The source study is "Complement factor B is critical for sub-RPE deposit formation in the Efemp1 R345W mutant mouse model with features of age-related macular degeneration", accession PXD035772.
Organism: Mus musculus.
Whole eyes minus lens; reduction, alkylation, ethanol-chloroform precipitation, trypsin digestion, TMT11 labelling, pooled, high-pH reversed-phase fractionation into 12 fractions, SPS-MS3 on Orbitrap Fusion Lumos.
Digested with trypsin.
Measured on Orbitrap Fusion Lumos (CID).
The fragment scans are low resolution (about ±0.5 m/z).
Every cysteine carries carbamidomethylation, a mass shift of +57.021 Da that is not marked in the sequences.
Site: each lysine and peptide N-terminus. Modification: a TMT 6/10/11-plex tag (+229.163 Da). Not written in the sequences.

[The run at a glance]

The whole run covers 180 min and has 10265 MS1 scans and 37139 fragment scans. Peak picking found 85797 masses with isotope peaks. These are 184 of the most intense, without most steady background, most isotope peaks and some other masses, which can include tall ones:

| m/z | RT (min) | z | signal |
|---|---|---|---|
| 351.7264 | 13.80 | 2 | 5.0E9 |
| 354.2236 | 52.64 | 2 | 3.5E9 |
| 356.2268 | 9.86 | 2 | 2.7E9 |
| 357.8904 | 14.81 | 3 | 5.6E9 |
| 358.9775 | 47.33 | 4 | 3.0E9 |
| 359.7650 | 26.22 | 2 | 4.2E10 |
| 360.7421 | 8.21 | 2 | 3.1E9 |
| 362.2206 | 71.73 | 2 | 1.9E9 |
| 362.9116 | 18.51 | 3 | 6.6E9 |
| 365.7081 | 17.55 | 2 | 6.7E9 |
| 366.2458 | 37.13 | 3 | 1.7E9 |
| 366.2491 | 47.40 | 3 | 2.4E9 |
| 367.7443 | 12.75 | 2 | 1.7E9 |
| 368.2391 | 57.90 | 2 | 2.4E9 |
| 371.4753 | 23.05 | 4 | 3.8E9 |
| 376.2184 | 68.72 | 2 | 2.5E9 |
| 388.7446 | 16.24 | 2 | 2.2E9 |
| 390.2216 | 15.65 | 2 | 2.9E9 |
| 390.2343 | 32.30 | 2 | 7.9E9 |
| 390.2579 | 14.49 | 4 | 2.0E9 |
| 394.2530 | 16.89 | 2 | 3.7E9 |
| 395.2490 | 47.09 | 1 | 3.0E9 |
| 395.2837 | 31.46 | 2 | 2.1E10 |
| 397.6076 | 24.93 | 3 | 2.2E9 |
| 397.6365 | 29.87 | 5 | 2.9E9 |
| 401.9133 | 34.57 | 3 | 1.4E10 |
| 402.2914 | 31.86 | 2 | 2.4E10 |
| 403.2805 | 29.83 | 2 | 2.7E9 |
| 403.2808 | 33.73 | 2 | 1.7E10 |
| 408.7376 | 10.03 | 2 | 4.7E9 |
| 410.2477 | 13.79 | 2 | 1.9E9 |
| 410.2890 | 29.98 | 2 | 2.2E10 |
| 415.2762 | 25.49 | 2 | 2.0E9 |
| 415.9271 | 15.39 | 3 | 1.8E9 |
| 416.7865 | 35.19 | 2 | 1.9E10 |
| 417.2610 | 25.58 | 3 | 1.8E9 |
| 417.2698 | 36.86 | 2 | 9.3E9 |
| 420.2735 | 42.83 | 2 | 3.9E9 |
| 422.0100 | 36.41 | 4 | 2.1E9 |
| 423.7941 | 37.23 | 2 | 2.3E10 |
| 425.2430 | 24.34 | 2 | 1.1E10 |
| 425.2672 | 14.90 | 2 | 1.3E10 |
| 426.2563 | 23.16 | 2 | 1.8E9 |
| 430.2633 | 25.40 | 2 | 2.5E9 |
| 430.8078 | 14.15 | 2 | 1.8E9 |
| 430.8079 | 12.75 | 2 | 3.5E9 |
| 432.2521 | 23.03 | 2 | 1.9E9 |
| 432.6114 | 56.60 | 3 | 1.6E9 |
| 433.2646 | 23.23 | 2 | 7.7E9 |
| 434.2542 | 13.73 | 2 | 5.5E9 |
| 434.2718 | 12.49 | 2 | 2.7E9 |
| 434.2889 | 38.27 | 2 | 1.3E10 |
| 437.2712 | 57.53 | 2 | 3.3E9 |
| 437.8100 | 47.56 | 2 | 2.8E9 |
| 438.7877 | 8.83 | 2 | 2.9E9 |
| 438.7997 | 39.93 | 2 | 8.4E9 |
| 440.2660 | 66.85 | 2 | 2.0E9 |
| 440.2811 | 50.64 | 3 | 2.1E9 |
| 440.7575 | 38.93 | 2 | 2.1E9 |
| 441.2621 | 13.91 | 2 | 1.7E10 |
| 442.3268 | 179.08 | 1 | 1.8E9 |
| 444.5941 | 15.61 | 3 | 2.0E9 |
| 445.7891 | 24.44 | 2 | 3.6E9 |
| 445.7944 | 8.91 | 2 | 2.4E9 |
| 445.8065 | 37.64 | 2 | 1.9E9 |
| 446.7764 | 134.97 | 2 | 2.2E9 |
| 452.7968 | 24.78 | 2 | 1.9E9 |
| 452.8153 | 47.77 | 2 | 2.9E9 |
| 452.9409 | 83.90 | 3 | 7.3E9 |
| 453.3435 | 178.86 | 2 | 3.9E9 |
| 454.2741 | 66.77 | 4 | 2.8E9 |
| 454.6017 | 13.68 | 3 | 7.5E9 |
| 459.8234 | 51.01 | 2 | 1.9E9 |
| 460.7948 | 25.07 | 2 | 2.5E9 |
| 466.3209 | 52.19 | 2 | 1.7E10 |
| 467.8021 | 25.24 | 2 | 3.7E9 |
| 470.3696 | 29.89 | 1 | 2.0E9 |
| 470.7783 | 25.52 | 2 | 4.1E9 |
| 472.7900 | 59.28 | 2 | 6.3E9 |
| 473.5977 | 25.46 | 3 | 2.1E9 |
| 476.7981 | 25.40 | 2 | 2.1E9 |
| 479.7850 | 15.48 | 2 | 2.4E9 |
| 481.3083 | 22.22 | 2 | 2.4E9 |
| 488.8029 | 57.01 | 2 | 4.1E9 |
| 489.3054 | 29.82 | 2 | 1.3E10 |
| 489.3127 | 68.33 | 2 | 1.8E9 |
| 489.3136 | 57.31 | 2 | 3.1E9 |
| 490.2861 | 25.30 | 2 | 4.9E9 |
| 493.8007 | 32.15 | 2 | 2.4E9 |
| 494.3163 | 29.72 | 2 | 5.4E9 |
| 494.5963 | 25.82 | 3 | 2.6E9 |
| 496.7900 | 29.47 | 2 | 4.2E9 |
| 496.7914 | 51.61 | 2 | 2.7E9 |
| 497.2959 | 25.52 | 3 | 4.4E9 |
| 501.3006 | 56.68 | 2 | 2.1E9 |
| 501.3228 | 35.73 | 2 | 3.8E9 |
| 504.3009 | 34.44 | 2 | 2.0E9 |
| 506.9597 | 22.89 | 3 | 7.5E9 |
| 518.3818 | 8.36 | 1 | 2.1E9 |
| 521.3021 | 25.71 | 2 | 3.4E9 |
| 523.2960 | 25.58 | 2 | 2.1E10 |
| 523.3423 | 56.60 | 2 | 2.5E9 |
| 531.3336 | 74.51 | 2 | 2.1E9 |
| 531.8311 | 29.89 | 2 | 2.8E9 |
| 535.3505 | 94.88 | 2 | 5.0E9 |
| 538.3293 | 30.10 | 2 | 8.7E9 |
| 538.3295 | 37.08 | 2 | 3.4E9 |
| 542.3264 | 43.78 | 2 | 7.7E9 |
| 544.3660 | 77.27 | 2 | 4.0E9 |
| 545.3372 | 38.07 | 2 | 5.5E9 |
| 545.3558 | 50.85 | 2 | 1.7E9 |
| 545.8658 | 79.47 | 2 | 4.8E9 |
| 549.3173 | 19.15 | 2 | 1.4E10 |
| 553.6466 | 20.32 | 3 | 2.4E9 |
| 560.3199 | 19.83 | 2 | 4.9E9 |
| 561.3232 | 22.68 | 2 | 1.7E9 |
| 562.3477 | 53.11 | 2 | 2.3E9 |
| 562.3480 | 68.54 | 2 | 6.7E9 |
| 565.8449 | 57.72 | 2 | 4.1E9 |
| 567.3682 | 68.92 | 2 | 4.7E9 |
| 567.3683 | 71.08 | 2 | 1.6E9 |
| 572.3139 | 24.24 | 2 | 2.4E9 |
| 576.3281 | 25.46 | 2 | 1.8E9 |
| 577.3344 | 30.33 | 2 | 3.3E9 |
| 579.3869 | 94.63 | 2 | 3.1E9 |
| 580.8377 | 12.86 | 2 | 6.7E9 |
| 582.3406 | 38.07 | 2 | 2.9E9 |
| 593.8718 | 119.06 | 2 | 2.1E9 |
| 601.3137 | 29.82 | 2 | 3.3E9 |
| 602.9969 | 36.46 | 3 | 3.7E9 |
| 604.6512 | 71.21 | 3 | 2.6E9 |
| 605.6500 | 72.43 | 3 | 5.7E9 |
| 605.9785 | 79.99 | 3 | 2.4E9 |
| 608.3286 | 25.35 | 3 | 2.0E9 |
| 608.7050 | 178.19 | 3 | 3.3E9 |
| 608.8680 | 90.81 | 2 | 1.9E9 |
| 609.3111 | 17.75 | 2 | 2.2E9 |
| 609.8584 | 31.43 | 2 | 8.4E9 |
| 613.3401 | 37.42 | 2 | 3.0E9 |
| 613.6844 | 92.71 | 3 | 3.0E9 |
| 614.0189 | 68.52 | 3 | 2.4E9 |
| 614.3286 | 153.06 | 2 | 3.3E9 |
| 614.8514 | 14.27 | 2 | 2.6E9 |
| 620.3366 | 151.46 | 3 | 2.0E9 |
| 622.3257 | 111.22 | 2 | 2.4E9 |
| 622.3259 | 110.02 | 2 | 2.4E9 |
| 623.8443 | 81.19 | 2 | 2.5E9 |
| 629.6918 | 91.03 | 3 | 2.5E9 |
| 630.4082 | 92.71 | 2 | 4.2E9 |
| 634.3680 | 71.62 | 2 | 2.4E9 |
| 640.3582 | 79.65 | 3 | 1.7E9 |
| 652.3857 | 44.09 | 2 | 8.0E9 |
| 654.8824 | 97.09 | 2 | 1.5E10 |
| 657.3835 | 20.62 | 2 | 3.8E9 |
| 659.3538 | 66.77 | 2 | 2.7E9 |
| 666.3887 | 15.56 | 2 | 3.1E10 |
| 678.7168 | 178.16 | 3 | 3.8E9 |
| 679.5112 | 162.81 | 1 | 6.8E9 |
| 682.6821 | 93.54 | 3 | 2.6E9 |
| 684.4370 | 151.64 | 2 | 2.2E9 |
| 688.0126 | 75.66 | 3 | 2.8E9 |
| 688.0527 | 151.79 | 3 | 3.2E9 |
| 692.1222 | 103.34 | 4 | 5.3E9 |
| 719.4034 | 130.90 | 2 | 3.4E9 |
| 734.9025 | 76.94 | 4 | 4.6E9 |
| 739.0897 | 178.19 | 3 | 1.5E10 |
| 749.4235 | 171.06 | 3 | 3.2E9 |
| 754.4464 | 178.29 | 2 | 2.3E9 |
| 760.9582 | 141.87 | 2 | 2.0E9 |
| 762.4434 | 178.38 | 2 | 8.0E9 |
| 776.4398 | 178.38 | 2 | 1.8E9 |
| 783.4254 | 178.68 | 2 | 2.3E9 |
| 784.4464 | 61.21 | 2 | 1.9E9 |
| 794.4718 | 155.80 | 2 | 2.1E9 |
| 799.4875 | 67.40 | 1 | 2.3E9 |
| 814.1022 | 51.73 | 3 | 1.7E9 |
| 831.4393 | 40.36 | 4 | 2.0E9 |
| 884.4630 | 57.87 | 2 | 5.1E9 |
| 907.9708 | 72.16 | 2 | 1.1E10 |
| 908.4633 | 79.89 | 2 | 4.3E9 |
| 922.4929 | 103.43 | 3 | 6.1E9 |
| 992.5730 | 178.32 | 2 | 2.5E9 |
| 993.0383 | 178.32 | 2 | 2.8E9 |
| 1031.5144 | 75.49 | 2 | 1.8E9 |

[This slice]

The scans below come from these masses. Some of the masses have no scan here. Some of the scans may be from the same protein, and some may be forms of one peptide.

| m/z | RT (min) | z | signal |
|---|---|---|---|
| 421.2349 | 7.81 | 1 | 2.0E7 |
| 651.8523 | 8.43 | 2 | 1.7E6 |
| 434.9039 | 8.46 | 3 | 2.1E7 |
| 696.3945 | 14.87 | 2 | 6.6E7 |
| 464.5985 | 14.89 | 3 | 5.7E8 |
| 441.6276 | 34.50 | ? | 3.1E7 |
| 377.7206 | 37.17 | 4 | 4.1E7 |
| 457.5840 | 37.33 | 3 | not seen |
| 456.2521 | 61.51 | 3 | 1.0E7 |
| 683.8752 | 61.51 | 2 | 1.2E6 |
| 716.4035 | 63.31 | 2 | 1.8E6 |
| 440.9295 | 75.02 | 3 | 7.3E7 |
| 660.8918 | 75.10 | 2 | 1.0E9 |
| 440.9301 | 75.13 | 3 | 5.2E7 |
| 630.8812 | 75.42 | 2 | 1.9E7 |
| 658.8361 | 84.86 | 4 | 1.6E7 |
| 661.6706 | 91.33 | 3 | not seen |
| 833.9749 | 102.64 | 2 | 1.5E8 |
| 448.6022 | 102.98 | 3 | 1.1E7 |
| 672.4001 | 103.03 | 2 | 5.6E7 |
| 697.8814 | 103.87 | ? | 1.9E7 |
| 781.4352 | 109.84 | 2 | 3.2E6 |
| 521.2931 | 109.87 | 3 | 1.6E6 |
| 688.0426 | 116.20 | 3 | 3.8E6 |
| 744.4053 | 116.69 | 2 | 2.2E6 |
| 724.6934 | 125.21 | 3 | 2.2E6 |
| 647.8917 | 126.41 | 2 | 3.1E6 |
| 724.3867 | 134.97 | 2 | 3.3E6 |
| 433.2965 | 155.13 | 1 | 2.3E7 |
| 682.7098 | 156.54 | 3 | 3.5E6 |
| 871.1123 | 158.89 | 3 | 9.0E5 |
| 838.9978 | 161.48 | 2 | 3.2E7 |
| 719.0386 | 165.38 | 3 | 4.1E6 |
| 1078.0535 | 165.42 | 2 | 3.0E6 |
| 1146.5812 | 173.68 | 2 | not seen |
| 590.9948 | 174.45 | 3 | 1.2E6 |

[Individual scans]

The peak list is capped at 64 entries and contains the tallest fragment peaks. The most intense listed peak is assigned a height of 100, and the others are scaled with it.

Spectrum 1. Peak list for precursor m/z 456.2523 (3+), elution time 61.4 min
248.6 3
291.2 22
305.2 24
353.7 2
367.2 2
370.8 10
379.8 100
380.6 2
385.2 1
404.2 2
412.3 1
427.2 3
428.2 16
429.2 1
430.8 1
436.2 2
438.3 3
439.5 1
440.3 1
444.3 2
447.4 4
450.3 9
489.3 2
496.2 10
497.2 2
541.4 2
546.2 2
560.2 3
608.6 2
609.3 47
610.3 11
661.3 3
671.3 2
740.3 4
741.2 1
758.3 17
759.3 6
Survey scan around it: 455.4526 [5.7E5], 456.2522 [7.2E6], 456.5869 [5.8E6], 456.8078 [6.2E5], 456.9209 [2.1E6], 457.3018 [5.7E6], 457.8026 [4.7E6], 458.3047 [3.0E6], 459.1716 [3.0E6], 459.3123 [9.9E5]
Call: HEIPTAQWR
How sure: 0.99
Fragment matches: 379.8 (y6++), 609.3 (b3+), 305.2 (b3++), 758.3 (y6+), 610.3 (b3+ M+1), 370.8 (y6-H2O++), 496.2 (b2+), 450.3 (precursor-H2O+++), 759.3 (y6+ M+1), 740.3 (y6-H2O+), 248.6 (b2++), 427.2 (y7-H2O++), 560.2 (y4+), 661.3 (y5+), 367.2 (b1+), 497.2 (b2+ M+1), 741.2 (y6-H2O+ M+1)

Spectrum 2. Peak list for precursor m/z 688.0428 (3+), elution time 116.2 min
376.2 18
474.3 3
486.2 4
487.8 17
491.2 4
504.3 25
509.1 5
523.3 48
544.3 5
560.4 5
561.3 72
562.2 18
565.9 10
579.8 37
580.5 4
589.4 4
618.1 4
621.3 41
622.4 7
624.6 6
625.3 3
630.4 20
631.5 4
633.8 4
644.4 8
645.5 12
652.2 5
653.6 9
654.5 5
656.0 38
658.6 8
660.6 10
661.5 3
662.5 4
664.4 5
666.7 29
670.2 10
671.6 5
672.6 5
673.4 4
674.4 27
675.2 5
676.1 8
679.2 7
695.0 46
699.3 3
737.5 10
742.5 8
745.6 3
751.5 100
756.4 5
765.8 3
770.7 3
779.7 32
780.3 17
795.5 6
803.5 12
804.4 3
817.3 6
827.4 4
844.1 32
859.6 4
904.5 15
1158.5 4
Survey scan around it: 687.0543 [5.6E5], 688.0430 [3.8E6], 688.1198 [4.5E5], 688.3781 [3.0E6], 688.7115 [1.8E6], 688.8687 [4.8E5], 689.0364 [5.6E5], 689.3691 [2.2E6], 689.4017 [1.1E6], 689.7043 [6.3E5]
Call: HQGM[+15.9949]FQALTEIGQK
How sure: 0.99
Fragment matches: 751.5 (b11++), 561.3 (y3+), 523.3 (b7++), 695.0 (b10++), 621.3 (b9-H2O++), 579.8 (b8++), 779.7 (b12++), 844.1 (b13++), 674.4 (y4+), 504.3 (y2+), 630.4 (b9++), 376.2 (y1+), 562.2 (y3+ M+1), 487.8 (b6++), 904.5 (y6+), 803.5 (y5+), 742.5 (b11-H2O++), 675.2 (y4+ M+1), 544.3 (y3-NH3+), 1158.5 (b8+), 699.3 (b4+), 804.4 (y5+ M+1)

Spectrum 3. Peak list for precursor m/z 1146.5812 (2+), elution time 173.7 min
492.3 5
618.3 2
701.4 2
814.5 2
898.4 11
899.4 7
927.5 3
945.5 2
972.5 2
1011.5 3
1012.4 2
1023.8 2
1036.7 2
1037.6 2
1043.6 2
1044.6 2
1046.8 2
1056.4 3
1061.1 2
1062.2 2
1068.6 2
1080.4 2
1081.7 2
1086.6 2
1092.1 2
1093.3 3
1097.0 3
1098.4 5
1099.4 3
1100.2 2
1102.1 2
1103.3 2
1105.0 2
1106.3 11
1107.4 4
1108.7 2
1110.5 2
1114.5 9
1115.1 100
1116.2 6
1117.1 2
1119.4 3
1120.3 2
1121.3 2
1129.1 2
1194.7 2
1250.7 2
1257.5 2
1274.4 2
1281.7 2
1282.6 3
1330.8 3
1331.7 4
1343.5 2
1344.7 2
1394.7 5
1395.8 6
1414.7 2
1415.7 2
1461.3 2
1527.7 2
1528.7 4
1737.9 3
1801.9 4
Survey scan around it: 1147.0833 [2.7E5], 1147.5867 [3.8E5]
Call: FDSFGDLSSASAIM[+15.9949]GNAK
How sure: 0.90
Fragment matches: 898.4 (b6+), 899.4 (b6+ M+1), 492.3 (b2+), 1098.4 (b8+), 1394.7 (y12+), 1011.5 (b7+), 1099.4 (b8+ M+1), 1036.7 (y8+), 1527.7 (b13+), 1414.7 (b12+), 618.3 (y4+)

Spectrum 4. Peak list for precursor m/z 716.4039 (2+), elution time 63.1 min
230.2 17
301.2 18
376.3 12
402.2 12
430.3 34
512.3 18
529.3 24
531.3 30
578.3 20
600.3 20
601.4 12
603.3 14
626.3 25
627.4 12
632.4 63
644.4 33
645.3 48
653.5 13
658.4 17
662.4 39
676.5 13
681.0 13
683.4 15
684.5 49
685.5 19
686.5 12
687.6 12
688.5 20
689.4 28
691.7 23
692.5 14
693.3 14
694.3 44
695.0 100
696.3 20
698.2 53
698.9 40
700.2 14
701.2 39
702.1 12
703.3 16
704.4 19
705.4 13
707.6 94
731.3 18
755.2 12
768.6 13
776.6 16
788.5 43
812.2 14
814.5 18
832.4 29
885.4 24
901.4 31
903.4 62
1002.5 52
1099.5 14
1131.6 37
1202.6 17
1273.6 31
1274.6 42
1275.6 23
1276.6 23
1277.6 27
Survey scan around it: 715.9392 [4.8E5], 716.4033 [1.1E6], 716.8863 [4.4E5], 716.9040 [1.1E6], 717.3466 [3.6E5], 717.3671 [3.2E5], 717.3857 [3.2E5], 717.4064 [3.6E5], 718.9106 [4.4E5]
Call: AETLSTAPVASR
How sure: 0.99
Fragment matches: 707.6 (precursor-H2O++), 903.4 (b7+), 1002.5 (y10+), 788.5 (y8+), 701.2 (y7+), 1131.6 (y11+), 430.3 (b2+), 644.4 (b4+), 901.4 (y9+), 531.3 (b3+), 832.4 (b6+), 626.3 (b4-H2O+), 885.4 (b7-H2O+), 529.3 (y5+), 600.3 (y6+), 512.3 (y5-NH3+), 731.3 (b5+), 814.5 (b6-H2O+), 301.2 (b1+), 703.3 (a5+), 683.4 (y7-H2O+), 1099.5 (b9+), 627.4 (b4-H2O+ M+1), 702.1 (y7+ M+1), 402.2 (a2+)

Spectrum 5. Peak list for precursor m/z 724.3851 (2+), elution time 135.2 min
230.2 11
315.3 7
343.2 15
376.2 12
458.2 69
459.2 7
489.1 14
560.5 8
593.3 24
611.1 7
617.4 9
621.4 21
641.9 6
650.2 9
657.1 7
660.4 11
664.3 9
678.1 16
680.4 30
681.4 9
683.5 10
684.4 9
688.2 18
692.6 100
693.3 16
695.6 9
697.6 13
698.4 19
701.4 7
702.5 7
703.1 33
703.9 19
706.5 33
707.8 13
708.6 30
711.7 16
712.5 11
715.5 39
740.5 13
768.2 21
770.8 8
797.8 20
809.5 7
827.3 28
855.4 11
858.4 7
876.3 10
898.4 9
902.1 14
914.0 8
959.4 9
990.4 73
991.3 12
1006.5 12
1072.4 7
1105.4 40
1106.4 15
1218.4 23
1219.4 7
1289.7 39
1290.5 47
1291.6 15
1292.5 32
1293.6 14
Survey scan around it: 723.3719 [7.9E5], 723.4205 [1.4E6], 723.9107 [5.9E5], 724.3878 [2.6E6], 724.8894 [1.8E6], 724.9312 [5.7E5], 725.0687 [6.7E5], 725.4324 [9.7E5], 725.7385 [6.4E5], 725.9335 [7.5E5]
Call: LDYFSCGK
How sure: 0.99
Fragment matches: 990.4 (y6+), 458.2 (b2+), 1105.4 (y7+), 715.5 (precursor-H2O++), 680.4 (y4+), 827.3 (y5+), 593.3 (y3+ or a3+), 621.4 (b3+), 768.2 (b4+), 1106.4 (y7+ M+1), 343.2 (b1+), 991.3 (y6+ M+1), 376.2 (y1+), 855.4 (b5+), 681.4 (y4+ M+1), 809.5 (y5-H2O+), 315.3 (a1+), 459.2 (b2+ M+1), 1072.4 (b7+)

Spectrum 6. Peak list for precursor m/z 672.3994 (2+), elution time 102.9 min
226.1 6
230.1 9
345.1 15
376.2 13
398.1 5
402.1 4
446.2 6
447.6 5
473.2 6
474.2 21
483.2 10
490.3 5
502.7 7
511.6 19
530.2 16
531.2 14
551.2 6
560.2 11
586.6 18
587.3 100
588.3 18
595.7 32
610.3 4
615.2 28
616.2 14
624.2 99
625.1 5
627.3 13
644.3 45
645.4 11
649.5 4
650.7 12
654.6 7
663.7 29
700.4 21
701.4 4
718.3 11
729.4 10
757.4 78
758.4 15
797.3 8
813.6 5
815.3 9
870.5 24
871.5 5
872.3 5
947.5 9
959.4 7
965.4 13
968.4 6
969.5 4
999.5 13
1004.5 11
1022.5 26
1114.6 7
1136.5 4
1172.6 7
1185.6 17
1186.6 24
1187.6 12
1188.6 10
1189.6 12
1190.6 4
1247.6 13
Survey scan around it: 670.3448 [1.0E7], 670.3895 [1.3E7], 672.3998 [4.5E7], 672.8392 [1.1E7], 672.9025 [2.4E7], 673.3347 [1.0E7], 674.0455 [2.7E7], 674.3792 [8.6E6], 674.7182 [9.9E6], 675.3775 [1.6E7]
Call: DEGLLPNK
How sure: 0.99
Fragment matches: 587.3 (y3+), 757.4 (b5+), 644.3 (b4+), 663.7 (precursor-H2O++), 870.5 (y6+), 474.2 (b2+), 700.4 (y4+), 588.3 (y3+ M+1), 345.1 (b1+), 758.4 (b5+ M+1), 531.2 (b3+), 376.2 (y1+), 999.5 (y7+), 645.4 (b4+ M+1), 729.4 (a5+), 446.2 (a2+), 473.2 (y2-NH3+), 968.4 (b7+), 813.6 (y5+), 871.5 (y6+ M+1), 490.3 (y2+), 969.5 (b7+ M+1), 701.4 (y4+ M+1)

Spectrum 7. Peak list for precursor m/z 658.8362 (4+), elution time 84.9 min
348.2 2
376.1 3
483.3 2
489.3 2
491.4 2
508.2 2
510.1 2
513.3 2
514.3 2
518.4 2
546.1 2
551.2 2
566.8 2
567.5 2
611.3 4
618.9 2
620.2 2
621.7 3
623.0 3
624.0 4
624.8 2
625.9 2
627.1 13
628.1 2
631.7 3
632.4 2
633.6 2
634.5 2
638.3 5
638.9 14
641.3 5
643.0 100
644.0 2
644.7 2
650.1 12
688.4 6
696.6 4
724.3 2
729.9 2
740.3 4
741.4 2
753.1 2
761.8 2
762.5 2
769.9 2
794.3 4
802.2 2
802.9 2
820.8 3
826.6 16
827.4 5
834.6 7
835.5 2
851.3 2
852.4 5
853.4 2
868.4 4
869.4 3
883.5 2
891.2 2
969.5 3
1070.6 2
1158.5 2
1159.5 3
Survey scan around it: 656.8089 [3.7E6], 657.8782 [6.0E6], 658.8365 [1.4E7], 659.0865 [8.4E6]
Call: KM[+15.9949]EGDLNEMEIQLNHSNR
How sure: 0.80
Alternative assignments: KMEGDLNEM[+31.9898]EIQLNHANR - 0.05
The fragments do not clearly separate these candidates.
Fragment matches for the first candidate: 826.6 (b10++), 627.1 (y5+), 740.3 (y6+), 868.4 (y7+), 376.1 (y3+), 741.4 (y6+ M+1), 628.1 (y5+ M+1)

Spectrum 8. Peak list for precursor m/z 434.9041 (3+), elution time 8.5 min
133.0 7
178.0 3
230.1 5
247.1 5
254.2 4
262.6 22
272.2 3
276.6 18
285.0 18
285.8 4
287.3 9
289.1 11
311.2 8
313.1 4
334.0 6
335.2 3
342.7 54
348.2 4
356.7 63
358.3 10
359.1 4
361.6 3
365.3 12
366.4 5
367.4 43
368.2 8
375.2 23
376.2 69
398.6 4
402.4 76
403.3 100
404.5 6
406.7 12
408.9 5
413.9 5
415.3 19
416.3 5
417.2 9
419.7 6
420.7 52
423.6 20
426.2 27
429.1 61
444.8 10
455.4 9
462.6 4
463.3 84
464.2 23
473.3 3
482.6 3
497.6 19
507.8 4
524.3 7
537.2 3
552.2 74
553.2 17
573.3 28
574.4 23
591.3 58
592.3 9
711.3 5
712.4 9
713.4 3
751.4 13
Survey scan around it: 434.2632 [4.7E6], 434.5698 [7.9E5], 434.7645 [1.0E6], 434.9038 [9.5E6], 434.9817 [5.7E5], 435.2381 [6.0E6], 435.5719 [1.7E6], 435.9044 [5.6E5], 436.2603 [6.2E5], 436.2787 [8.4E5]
Call: GQHCQSK
How sure: 0.99
Fragment matches: 463.3 (y2+), 552.2 (b3+), 376.2 (y1+), 356.7 (b4++), 429.1 (precursor-H2O+++), 591.3 (y3+), 420.7 (b5++), 573.3 (y3-H2O+), 415.3 (b2+), 276.6 (b3++), 553.2 (b3+ M+1), 751.4 (y4+), 358.3 (y1-H2O+), 444.8 (y5++), 592.3 (y3+ M+1), 455.4 (b6-H2O++), 712.4 (b4+), 524.3 (a3+), 416.3 (b2+ M+1), 713.4 (b4+ M+1)

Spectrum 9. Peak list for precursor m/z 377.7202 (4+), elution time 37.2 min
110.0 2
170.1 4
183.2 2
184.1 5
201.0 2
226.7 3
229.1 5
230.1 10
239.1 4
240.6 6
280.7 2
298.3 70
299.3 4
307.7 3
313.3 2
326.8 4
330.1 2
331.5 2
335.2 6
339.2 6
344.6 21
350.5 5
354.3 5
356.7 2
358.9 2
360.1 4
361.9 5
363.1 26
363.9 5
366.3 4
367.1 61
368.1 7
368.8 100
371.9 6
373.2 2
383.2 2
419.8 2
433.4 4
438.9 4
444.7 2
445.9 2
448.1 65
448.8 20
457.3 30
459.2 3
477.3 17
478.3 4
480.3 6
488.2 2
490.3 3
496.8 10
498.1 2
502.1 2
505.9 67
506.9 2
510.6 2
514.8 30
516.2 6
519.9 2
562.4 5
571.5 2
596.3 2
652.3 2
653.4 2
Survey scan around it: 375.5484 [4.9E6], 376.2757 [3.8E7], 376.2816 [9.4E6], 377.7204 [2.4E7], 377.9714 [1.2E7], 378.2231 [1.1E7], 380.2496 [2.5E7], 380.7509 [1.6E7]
Call: HLDGIEHTK
How sure: 0.99
Fragment matches: 298.3 (b3++), 505.9 (y7-H2O++), 448.1 (b6++), 367.1 (b1+), 514.8 (y7++), 457.3 (y6++), 363.1 (y4-H2O++), 344.6 (b7+++), 477.3 (y2+), 368.1 (b1+ M+1), 480.3 (b2+), 339.2 (a1+), 478.3 (y2+ M+1), 571.5 (y8++)

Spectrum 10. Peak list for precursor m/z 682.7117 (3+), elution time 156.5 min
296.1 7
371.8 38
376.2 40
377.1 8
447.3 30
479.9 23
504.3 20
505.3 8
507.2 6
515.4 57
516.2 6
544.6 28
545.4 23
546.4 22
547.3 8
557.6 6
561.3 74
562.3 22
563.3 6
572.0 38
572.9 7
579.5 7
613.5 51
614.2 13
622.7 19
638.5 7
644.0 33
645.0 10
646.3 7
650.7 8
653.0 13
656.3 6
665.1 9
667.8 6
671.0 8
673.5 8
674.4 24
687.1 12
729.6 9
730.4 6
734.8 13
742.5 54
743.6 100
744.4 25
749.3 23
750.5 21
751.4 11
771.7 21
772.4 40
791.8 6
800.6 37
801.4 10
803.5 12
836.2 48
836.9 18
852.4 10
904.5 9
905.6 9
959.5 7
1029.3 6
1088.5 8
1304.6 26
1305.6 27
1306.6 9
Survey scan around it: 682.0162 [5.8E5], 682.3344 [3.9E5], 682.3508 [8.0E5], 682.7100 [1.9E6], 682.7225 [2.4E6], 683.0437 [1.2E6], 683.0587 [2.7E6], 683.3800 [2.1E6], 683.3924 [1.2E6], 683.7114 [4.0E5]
Compared with scan 2, this peptide measures about 15.99 Da lighter. Recurring here: scan 2's y1+, y2+, y3+, y4+, y5+ and y6+. Moved by the same mass, divided by the ion's charge: that scan's b6++ to 479.9, b7++ to 515.4, b8++ to 572.0, b9++ to 622.7, b10++ to 687.1.
Call: HQGMFQALTEIGQK
How sure: 0.99
Fragment matches: 743.6 (b11++), 561.3 (y3+), 515.4 (b7++), 613.5 (b9-H2O++), 836.2 (b13++), 376.2 (y1+), 572.0 (b8++), 544.6 (y8++), 674.4 (y4+), 479.9 (b6++), 562.3 (y3+ M+1), 771.7 (b12++), 504.3 (y2+), 622.7 (b9++), 734.8 (b11-NH3++ or b11-H2O++), 803.5 (y5+), 687.1 (b10++), 904.5 (y6+), 377.1 (y1+ M+1), 505.3 (y2+ M+1), 673.5 (y10-H2O++), 1088.5 (y8+), 1029.3 (b7+), 656.3 (y4-H2O+)

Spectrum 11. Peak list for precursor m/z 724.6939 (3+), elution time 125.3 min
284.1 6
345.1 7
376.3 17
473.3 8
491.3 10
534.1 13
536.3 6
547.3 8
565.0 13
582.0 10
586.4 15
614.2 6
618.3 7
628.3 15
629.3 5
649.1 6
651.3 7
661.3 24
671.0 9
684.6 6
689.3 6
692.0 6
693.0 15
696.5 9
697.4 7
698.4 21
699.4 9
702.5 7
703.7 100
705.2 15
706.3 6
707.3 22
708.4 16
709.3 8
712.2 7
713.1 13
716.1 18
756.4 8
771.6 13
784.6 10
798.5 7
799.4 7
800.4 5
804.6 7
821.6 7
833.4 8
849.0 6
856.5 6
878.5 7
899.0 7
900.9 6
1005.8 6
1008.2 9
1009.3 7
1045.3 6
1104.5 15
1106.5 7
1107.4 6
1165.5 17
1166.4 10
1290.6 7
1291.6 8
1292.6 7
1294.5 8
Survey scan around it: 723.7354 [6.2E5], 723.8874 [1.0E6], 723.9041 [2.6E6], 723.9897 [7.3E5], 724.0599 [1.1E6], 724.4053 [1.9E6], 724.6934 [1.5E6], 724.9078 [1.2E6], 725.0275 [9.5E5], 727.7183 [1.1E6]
Call: IM[+15.9949]DSGELDFYQHDK
How sure: 0.99
Fragment matches: 703.7 (y9-H2O++), 376.3 (y1+), 628.3 (y3+), 784.6 (y11++), 491.3 (y2+), 1294.5 (y8+), 473.3 (y2-H2O+ or b2-NH3+), 756.4 (y4+), 878.5 (b6+), 618.3 (b9-H2O++), 899.0 (b13++), 1106.5 (b8+), 629.3 (y3+ M+1)

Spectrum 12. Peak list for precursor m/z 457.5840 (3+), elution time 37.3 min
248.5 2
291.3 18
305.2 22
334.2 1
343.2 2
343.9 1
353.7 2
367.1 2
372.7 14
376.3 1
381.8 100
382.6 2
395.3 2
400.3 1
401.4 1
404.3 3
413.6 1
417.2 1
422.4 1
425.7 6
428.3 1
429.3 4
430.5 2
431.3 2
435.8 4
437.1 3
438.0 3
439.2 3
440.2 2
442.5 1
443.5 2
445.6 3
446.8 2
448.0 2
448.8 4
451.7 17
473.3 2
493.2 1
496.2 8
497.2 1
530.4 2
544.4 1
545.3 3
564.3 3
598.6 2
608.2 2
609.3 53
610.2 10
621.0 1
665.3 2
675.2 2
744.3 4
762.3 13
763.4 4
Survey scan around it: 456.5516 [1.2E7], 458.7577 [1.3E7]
Relative to scan 1, the neutral mass is about 4.00 Da heavier. Recurring here: scan 1's b2+, b3+ and b3++. Moved by the same mass, divided by the ion's charge: scan 1's y4+ to 564.3, y5+ to 665.3, y6+ to 762.3, y6++ to 381.8.
Call: HEIPTAQW[+3.9949]R
How sure: 0.75
Alternative assignments: something else - 0.25
Fragment matches: 381.8 (y6++), 609.3 (b3+), 305.2 (b3++), 451.7 (precursor-H2O+++), 372.7 (y6-H2O++), 762.3 (y6+), 610.2 (b3+ M+1), 496.2 (b2+), 763.4 (y6+ M+1), 404.3 (b5++), 564.3 (y4+), 665.3 (y5+), 353.7 (b4++), 497.2 (b2+ M+1)

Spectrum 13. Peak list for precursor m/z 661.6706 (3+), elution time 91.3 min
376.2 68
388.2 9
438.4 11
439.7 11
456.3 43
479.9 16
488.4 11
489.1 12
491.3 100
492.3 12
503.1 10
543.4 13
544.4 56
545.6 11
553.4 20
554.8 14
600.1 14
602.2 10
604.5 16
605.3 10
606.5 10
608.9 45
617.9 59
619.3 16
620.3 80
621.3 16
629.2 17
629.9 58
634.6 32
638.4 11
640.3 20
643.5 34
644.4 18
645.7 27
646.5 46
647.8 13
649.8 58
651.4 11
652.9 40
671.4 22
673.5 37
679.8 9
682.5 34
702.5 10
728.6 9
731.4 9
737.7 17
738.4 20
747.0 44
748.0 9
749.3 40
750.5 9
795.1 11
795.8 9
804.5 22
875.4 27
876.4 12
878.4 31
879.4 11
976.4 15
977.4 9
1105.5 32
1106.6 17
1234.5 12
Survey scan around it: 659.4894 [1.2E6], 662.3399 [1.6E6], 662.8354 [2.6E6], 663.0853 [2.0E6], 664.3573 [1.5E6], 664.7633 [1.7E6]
Call: LLSQGM[+15.9949]TEEEEDK
How sure: 0.99
Fragment matches: 491.3 (y2+), 620.3 (y3+), 376.2 (y1+), 617.9 (b9++), 544.4 (b8-H2O++), 608.9 (b9-H2O++), 747.0 (b11++), 456.3 (b2+), 749.3 (y4+), 673.5 (b10-H2O++), 682.5 (b10++), 1105.5 (b8+), 878.4 (y5+), 875.4 (b6+), 804.5 (b12++), 671.4 (b4+), 553.4 (b8++), 1106.6 (b8+ M+1), 621.3 (y3+ M+1), 479.9 (b7-H2O++), 976.4 (b7+), 554.8 (y7++), 543.4 (b3+), 876.4 (b6+ M+1), 1234.5 (b9+), 492.3 (y2+ M+1), 438.4 (b6++ or b2-H2O+), 439.7 (y5++), 879.4 (y5+ M+1), 750.5 (y4+ M+1), 731.4 (y4-H2O+), 977.4 (b7+ M+1)

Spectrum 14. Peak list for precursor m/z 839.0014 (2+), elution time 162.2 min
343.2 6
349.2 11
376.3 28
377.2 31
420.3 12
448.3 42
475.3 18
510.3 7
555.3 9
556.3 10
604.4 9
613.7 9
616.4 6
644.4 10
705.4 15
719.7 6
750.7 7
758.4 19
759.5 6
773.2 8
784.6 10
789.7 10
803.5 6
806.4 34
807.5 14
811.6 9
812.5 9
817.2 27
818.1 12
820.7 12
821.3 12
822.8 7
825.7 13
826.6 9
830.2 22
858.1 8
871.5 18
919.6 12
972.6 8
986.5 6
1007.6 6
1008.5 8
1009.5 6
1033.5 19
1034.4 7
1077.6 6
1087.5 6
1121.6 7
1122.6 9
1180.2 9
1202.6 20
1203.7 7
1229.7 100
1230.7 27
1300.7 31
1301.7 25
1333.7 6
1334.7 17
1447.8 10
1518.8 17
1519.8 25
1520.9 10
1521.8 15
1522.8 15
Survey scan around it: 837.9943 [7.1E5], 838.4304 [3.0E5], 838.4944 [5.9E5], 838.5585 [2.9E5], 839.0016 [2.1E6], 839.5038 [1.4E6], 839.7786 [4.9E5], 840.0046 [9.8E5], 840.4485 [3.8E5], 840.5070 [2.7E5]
Call: FAPVNITTEVK
How sure: 0.99
Fragment matches: 1229.7 (y9+), 448.3 (b2+), 806.4 (y5+), 377.2 (b1+), 1300.7 (y10+), 376.3 (y1+), 1230.7 (y9+ M+1), 830.2 (precursor-H2O++), 1202.6 (b9+), 1033.5 (y7+), 758.4 (b5+), 475.3 (y2+), 871.5 (b6+), 705.4 (y4+), 807.5 (y5+ M+1), 919.6 (y6+), 420.3 (a2+), 349.2 (a1+), 644.4 (b4+), 604.4 (y3+), 972.6 (b7+), 1034.4 (y7+ M+1), 1203.7 (b9+ M+1), 616.4 (a4+), 759.5 (b5+ M+1)

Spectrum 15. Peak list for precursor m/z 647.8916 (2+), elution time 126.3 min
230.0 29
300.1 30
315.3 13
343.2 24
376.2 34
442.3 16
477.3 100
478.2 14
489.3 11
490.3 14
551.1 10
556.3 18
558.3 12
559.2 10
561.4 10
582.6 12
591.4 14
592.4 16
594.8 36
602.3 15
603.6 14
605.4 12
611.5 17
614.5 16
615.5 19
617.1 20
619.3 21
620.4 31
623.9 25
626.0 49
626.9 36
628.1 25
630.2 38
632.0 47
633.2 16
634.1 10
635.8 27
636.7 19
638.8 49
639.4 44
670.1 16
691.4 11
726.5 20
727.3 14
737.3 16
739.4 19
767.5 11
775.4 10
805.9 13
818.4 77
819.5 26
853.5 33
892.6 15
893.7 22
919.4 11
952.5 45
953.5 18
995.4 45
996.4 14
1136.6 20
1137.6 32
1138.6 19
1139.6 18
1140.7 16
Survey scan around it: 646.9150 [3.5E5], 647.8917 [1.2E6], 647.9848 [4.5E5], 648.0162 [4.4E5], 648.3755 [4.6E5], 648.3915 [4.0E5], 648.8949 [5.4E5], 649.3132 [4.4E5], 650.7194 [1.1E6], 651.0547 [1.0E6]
Call: IVNFDTK
How sure: 0.99
Fragment matches: 477.3 (y2+), 818.4 (b5+), 638.8 (precursor-H2O++), 952.5 (y6+), 376.2 (y1+), 853.5 (y5+), 819.5 (b5+ M+1), 343.2 (b1+), 739.4 (y4+), 953.5 (y6+ M+1), 556.3 (b3+), 442.3 (b2+), 592.4 (y3+), 478.2 (y2+ M+1), 315.3 (a1+), 919.4 (b6+)

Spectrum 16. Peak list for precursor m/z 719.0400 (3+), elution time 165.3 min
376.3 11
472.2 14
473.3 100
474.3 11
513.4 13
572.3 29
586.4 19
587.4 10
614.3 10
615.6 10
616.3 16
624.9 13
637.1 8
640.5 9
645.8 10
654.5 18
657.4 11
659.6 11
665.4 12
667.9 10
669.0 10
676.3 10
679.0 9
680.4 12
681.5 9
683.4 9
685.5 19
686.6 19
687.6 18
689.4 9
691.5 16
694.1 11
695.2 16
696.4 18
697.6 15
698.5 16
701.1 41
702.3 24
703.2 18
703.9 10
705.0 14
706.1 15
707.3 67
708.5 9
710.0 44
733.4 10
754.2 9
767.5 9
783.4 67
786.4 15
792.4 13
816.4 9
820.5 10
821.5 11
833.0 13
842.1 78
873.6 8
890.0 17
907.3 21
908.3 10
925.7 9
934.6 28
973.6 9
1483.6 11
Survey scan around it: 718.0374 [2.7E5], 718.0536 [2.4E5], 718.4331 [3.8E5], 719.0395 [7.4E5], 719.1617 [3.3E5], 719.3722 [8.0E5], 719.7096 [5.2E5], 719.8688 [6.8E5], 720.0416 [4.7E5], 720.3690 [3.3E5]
Call: IAVTGDSGNGM[+15.9949]SSFINALR
How sure: 0.99
Fragment matches: 473.3 (y4+), 842.1 (b15++), 934.6 (b17++), 907.3 (y8+ or y18++), 586.4 (y5+), 685.5 (y13++), 890.0 (b16-H2O++), 786.4 (b6+), 624.9 (b11++), 513.4 (b3+), 833.0 (b15-H2O++), 474.3 (y4+ M+1), 614.3 (b4+), 733.4 (y6+), 820.5 (y7+), 873.6 (b7+)

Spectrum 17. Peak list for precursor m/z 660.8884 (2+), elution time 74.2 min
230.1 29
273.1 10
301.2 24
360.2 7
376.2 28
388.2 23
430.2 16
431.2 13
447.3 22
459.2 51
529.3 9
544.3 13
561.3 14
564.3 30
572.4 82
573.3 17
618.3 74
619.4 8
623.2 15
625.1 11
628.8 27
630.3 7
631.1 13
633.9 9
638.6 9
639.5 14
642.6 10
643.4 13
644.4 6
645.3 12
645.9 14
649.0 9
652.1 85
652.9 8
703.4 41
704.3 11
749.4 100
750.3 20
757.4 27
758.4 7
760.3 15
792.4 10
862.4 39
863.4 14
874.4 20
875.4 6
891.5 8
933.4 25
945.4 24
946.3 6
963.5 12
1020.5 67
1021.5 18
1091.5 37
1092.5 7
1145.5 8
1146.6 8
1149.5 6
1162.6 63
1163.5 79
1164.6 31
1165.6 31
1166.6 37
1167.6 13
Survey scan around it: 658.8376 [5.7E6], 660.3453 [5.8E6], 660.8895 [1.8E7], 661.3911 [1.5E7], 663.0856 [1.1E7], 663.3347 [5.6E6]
Call: ASAIMGNAK
How sure: 0.99
Fragment matches: 749.4 (y5+), 652.1 (precursor-H2O++), 572.4 (b4+), 618.3 (y4+), 1020.5 (y8+), 459.2 (b3+), 703.4 (b5+), 862.4 (y6+), 376.2 (y1+), 933.4 (y7+), 945.4 (b8+), 301.2 (b1+), 388.2 (b2+), 447.3 (y2+), 750.3 (y5+ M+1), 874.4 (b7+), 1021.5 (y8+ M+1), 573.3 (b4+ M+1), 760.3 (b6+), 561.3 (y3+), 863.4 (y6+ M+1), 544.3 (y3-NH3+ or a4+), 704.3 (b5+ M+1), 273.1 (a1+), 619.4 (y4+ M+1), 360.2 (a2+), 875.4 (b7+ M+1), 946.3 (b8+ M+1)

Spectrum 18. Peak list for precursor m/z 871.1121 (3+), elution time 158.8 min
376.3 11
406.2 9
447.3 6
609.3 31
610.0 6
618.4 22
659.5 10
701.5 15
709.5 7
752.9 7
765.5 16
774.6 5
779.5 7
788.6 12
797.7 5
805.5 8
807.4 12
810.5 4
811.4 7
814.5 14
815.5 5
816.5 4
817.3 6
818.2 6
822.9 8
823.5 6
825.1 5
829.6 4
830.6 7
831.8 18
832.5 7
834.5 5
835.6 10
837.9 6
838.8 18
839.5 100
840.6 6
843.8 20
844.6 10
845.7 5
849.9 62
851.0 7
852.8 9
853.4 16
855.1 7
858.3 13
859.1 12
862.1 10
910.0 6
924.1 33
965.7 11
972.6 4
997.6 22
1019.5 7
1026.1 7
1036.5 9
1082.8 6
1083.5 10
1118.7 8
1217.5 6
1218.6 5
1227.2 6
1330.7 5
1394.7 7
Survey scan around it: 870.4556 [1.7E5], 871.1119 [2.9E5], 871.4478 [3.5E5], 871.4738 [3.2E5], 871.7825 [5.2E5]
Compared with scan 3, this peptide measures about 319.17 Da heavier. The peaks in common include scan 3's y4+, y8+ and y12+. Moved by the same mass: scan 3's b2+ to 811.4 (b4+ here), b6+ to 1217.5 (b8+ here), b7+ to 1330.7 (b9+ here).
Call: RYFDSFGDLSSASAIM[+15.9949]GNAK
How sure: 0.99
Fragment matches: 924.1 (b15++), 609.3 (b8++), 618.4 (y4+), 997.6 (b16++), 831.8 (b13++), 765.5 (y5+), 858.3 (b14-H2O++), 788.6 (b12++), 376.3 (y1+), 1083.5 (b18++), 1036.5 (y8+), 406.2 (b4++), 822.9 (b13-H2O++), 1118.7 (b19++), 1019.5 (y8-NH3+), 1026.1 (b17++), 709.5 (b10++), 752.9 (b11++), 1394.7 (y12+), 811.4 (b4+), 1217.5 (b8+), 447.3 (y2+), 1330.7 (b9+), 1218.6 (b8+ M+1)

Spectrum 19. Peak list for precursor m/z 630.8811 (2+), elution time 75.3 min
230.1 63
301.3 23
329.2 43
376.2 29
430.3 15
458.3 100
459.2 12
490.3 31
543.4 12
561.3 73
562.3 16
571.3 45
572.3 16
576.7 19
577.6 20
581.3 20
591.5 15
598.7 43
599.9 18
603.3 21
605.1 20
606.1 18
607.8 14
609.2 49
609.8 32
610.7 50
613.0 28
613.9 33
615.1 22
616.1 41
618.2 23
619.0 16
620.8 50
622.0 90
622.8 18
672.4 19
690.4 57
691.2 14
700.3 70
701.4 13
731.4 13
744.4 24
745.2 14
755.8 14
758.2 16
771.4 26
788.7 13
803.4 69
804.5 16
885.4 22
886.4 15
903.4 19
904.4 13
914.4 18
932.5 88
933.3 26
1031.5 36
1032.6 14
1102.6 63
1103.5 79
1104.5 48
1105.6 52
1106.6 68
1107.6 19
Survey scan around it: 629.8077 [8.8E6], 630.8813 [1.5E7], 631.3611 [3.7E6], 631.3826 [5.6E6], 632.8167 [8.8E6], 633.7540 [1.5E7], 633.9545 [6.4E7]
Call: VEIEANK
How sure: 0.99
Fragment matches: 458.3 (b2+), 622.0 (precursor-H2O++), 932.5 (y6+), 561.3 (y3+), 700.3 (b4+), 803.4 (y5+), 690.4 (y4+), 571.3 (b3+), 329.2 (b1+), 490.3 (y2+), 376.2 (y1+), 771.4 (b5+), 933.3 (y6+ M+1), 301.3 (a1+), 885.4 (b6+), 672.4 (a4+ or y4-H2O+), 914.4 (y6-H2O+), 572.3 (b3+ M+1), 804.5 (y5+ M+1), 562.3 (y3+ M+1), 430.3 (a2+), 886.4 (b6+ M+1), 691.2 (y4+ M+1), 701.4 (b4+ M+1), 459.2 (b2+ M+1), 543.4 (a3+ or y3-H2O+)

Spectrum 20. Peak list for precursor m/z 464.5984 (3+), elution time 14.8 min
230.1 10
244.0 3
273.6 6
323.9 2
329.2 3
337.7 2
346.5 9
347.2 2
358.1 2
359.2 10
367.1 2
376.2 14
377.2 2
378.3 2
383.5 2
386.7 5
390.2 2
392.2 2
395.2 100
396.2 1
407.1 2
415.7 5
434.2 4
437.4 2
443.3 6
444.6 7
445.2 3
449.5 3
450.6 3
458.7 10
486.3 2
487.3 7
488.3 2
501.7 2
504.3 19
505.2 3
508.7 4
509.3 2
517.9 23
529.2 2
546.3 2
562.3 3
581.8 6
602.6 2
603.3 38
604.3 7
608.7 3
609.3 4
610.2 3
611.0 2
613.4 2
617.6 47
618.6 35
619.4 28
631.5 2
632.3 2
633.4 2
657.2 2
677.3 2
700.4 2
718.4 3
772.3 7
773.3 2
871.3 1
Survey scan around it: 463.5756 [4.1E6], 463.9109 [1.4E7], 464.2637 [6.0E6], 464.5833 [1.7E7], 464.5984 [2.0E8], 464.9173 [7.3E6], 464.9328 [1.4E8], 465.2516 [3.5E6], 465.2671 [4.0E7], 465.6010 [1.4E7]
Call: CRQDVQK
How sure: 0.99
Fragment matches: 395.2 (b4++), 603.3 (y3+), 504.3 (y2+), 376.2 (y1+), 458.7 (precursor-H2O+++), 359.2 (y1-NH3+), 487.3 (y2-NH3+), 604.3 (y3+ M+1), 508.7 (b6++), 505.2 (y2+ M+1), 718.4 (y4+), 390.2 (b1+), 488.3 (y2-NH3+ M+1), 377.2 (y1+ M+1)

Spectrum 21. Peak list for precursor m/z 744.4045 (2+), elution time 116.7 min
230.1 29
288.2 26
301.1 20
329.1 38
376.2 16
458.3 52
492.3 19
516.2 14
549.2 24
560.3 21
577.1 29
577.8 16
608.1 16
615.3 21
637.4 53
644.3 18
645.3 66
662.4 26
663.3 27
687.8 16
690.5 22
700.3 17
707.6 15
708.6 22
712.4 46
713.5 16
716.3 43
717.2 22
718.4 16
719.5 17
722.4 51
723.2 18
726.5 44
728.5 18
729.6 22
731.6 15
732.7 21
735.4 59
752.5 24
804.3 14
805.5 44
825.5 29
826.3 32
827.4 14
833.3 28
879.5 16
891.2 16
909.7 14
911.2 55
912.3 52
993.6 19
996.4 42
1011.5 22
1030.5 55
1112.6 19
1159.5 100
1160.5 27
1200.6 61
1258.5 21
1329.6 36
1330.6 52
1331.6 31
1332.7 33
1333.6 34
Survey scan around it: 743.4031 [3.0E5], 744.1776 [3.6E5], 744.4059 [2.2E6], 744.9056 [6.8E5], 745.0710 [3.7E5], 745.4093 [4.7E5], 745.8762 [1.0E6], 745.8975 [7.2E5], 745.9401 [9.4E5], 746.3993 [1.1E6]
Call: VYGLYSVTNSR
How sure: 0.99
Fragment matches: 1159.5 (y10+), 735.4 (precursor-H2O++), 996.4 (y9+), 329.1 (b1+), 826.3 (y7+), 825.5 (b5+), 1160.5 (y10+ M+1), 663.3 (y6+), 662.4 (b4+), 549.2 (b3+), 1011.5 (b7+), 301.1 (a1+), 492.3 (b2+), 993.6 (b7-H2O+), 1112.6 (b8+), 644.3 (b4-H2O+), 376.2 (y3+), 827.4 (y7+ M+1)

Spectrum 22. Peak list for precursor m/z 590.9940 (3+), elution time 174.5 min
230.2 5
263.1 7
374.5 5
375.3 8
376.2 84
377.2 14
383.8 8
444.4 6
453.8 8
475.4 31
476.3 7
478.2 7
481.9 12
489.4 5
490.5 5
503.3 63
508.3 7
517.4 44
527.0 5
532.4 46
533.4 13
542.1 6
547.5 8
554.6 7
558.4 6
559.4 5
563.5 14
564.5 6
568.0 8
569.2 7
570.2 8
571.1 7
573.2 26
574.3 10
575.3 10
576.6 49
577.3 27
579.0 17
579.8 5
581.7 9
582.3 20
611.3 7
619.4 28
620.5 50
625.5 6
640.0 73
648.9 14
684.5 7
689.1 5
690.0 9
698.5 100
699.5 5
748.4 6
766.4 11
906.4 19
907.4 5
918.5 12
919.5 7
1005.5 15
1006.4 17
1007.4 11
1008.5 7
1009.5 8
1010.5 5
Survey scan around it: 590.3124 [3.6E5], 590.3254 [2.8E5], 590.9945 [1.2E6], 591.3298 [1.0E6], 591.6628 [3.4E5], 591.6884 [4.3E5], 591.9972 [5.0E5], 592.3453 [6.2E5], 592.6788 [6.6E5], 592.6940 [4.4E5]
Call: M[+15.9949]TELADVFSGVK
How sure: 0.99
Fragment matches: 698.5 (b11++), 376.2 (y1+), 640.0 (b10-H2O++), 503.3 (b7++), 620.5 (b9++), 576.6 (b8++), 532.4 (y3+), 517.4 (y8-H2O++), 475.4 (y2+), 619.4 (y4+), 906.4 (b6+), 1005.5 (b7+), 648.9 (b10++), 533.4 (y3+ M+1), 481.9 (y7-H2O++), 766.4 (y5+), 453.8 (b6++), 383.8 (y5++), 478.2 (b2+), 611.3 (b9-H2O++), 476.3 (y2+ M+1), 748.4 (y5-H2O+), 907.4 (b6+ M+1)

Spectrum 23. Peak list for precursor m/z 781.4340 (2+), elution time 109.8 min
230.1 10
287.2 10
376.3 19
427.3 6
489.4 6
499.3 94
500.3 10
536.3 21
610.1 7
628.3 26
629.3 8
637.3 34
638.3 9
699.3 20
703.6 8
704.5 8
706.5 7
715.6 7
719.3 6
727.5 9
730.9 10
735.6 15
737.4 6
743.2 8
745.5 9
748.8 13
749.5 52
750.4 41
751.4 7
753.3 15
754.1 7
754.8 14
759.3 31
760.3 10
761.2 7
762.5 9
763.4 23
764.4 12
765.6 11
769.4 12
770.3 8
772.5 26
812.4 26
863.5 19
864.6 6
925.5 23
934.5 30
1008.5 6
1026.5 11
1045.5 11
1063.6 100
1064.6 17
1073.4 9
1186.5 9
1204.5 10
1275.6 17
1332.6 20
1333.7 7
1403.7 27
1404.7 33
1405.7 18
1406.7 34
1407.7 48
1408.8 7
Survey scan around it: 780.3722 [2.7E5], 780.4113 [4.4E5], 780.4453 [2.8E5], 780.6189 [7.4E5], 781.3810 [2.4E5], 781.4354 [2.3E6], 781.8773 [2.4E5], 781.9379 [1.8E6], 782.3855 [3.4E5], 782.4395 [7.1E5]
Call: GPDEALLTCK
How sure: 0.99
Fragment matches: 1063.6 (y7+), 499.3 (b3+), 750.4 (y4+), 637.3 (y3+), 934.5 (y6+), 772.5 (precursor-H2O++), 812.4 (b6+), 628.3 (b4+), 925.5 (b7+), 536.3 (y2+), 699.3 (b5+), 376.3 (y1+), 863.5 (y5+), 1275.6 (y9+), 1064.6 (y7+ M+1), 1026.5 (b8+), 287.2 (b1+), 500.3 (b3+ M+1), 1186.5 (b9+), 629.3 (b4+ M+1), 610.1 (b4-H2O+), 751.4 (y4+ M+1), 864.6 (y5+ M+1), 1008.5 (b8-H2O+)

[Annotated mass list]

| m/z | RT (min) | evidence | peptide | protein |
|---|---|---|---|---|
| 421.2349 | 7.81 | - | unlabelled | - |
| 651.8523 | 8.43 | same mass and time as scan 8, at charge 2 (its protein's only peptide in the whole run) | GQHCQSK | Ttc1 (rests on one peptide) |
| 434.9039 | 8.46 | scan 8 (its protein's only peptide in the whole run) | GQHCQSK | Ttc1 (rests on one peptide) |
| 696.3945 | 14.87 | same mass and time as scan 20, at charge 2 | CRQDVQK | Pacsin1 |
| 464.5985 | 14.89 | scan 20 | CRQDVQK | Pacsin1 |
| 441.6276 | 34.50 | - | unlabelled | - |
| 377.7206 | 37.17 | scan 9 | HLDGIEHTK | Pakap |
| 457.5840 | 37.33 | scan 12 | HEIPTAQW[+3.9949]R (uncertain) | Gart, if the peptide is right |
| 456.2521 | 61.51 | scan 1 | HEIPTAQWR | Gart |
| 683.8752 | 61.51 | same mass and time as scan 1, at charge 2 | HEIPTAQWR | Gart |
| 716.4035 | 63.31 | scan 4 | AETLSTAPVASR | Synpo |
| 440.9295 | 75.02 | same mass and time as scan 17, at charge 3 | ASAIMGNAK | Hbb-b1 (or a close relative) |
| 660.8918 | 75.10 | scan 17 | ASAIMGNAK | Hbb-b1 (or a close relative) |
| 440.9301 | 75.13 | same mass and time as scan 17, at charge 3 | ASAIMGNAK | Hbb-b1 (or a close relative) |
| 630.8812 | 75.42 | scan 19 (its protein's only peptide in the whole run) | VEIEANK | Pdzd8 (rests on one peptide) |
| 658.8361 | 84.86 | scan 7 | KM[+15.9949]EGDLNEMEIQLNHSNR (uncertain) | Myh1 (or a close relative), if the peptide is right |
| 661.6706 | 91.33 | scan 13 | LLSQGM[+15.9949]TEEEEDK | Pik3r4 |
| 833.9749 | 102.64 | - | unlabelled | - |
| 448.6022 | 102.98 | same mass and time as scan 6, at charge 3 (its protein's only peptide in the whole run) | DEGLLPNK | Lcmt1 (rests on one peptide) |
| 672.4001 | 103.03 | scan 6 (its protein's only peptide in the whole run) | DEGLLPNK | Lcmt1 (rests on one peptide) |
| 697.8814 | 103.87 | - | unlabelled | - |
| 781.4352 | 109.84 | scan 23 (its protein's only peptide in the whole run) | GPDEALLTCK | Ttc7b (rests on one peptide) |
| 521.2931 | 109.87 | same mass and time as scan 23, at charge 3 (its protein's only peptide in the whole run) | GPDEALLTCK | Ttc7b (rests on one peptide) |
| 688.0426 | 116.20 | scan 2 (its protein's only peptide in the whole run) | HQGM[+15.9949]FQALTEIGQK | Slc25a35 (rests on one peptide) |
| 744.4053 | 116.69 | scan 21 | VYGLYSVTNSR | Ptpn6 |
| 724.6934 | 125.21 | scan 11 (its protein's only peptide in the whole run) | IM[+15.9949]DSGELDFYQHDK | Gmeb2 (rests on one peptide) |
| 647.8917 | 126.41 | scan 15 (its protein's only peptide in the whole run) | IVNFDTK | Glt8d1 (rests on one peptide) |
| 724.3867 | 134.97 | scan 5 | LDYFSCGK | Gart |
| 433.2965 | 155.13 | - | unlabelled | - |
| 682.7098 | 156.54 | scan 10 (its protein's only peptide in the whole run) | HQGMFQALTEIGQK | Slc25a35 (rests on one peptide) |
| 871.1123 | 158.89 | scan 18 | RYFDSFGDLSSASAIM[+15.9949]GNAK | Hbb-b1 (or a close relative) |
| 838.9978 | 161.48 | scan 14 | FAPVNITTEVK | Eef1a2 |
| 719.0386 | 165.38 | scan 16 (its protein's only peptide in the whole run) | IAVTGDSGNGM[+15.9949]SSFINALR | Irgm2 (or a close relative) (rests on one peptide) |
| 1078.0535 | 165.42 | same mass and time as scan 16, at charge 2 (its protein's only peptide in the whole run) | IAVTGDSGNGM[+15.9949]SSFINALR | Irgm2 (or a close relative) (rests on one peptide) |
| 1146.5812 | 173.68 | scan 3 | FDSFGDLSSASAIM[+15.9949]GNAK | Hbb-b1 (or a close relative) |
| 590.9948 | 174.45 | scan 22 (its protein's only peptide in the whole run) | M[+15.9949]TELADVFSGVK | Washc5 (rests on one peptide) |

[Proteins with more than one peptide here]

- Scans 1 and 5: 2 peptides of Trifunctional purine biosynthetic protein adenosine-3 (Gart, Q64737). These scans cover residues 117-125 and 535-542 of its 1010 residues. Scan 12 may belong here too.
- Scans 3, 17 and 18: 3 peptides of Hemoglobin subunit beta-1 (Hbb-b1, P02088). These scans cover residues 41-60 of its 147 residues.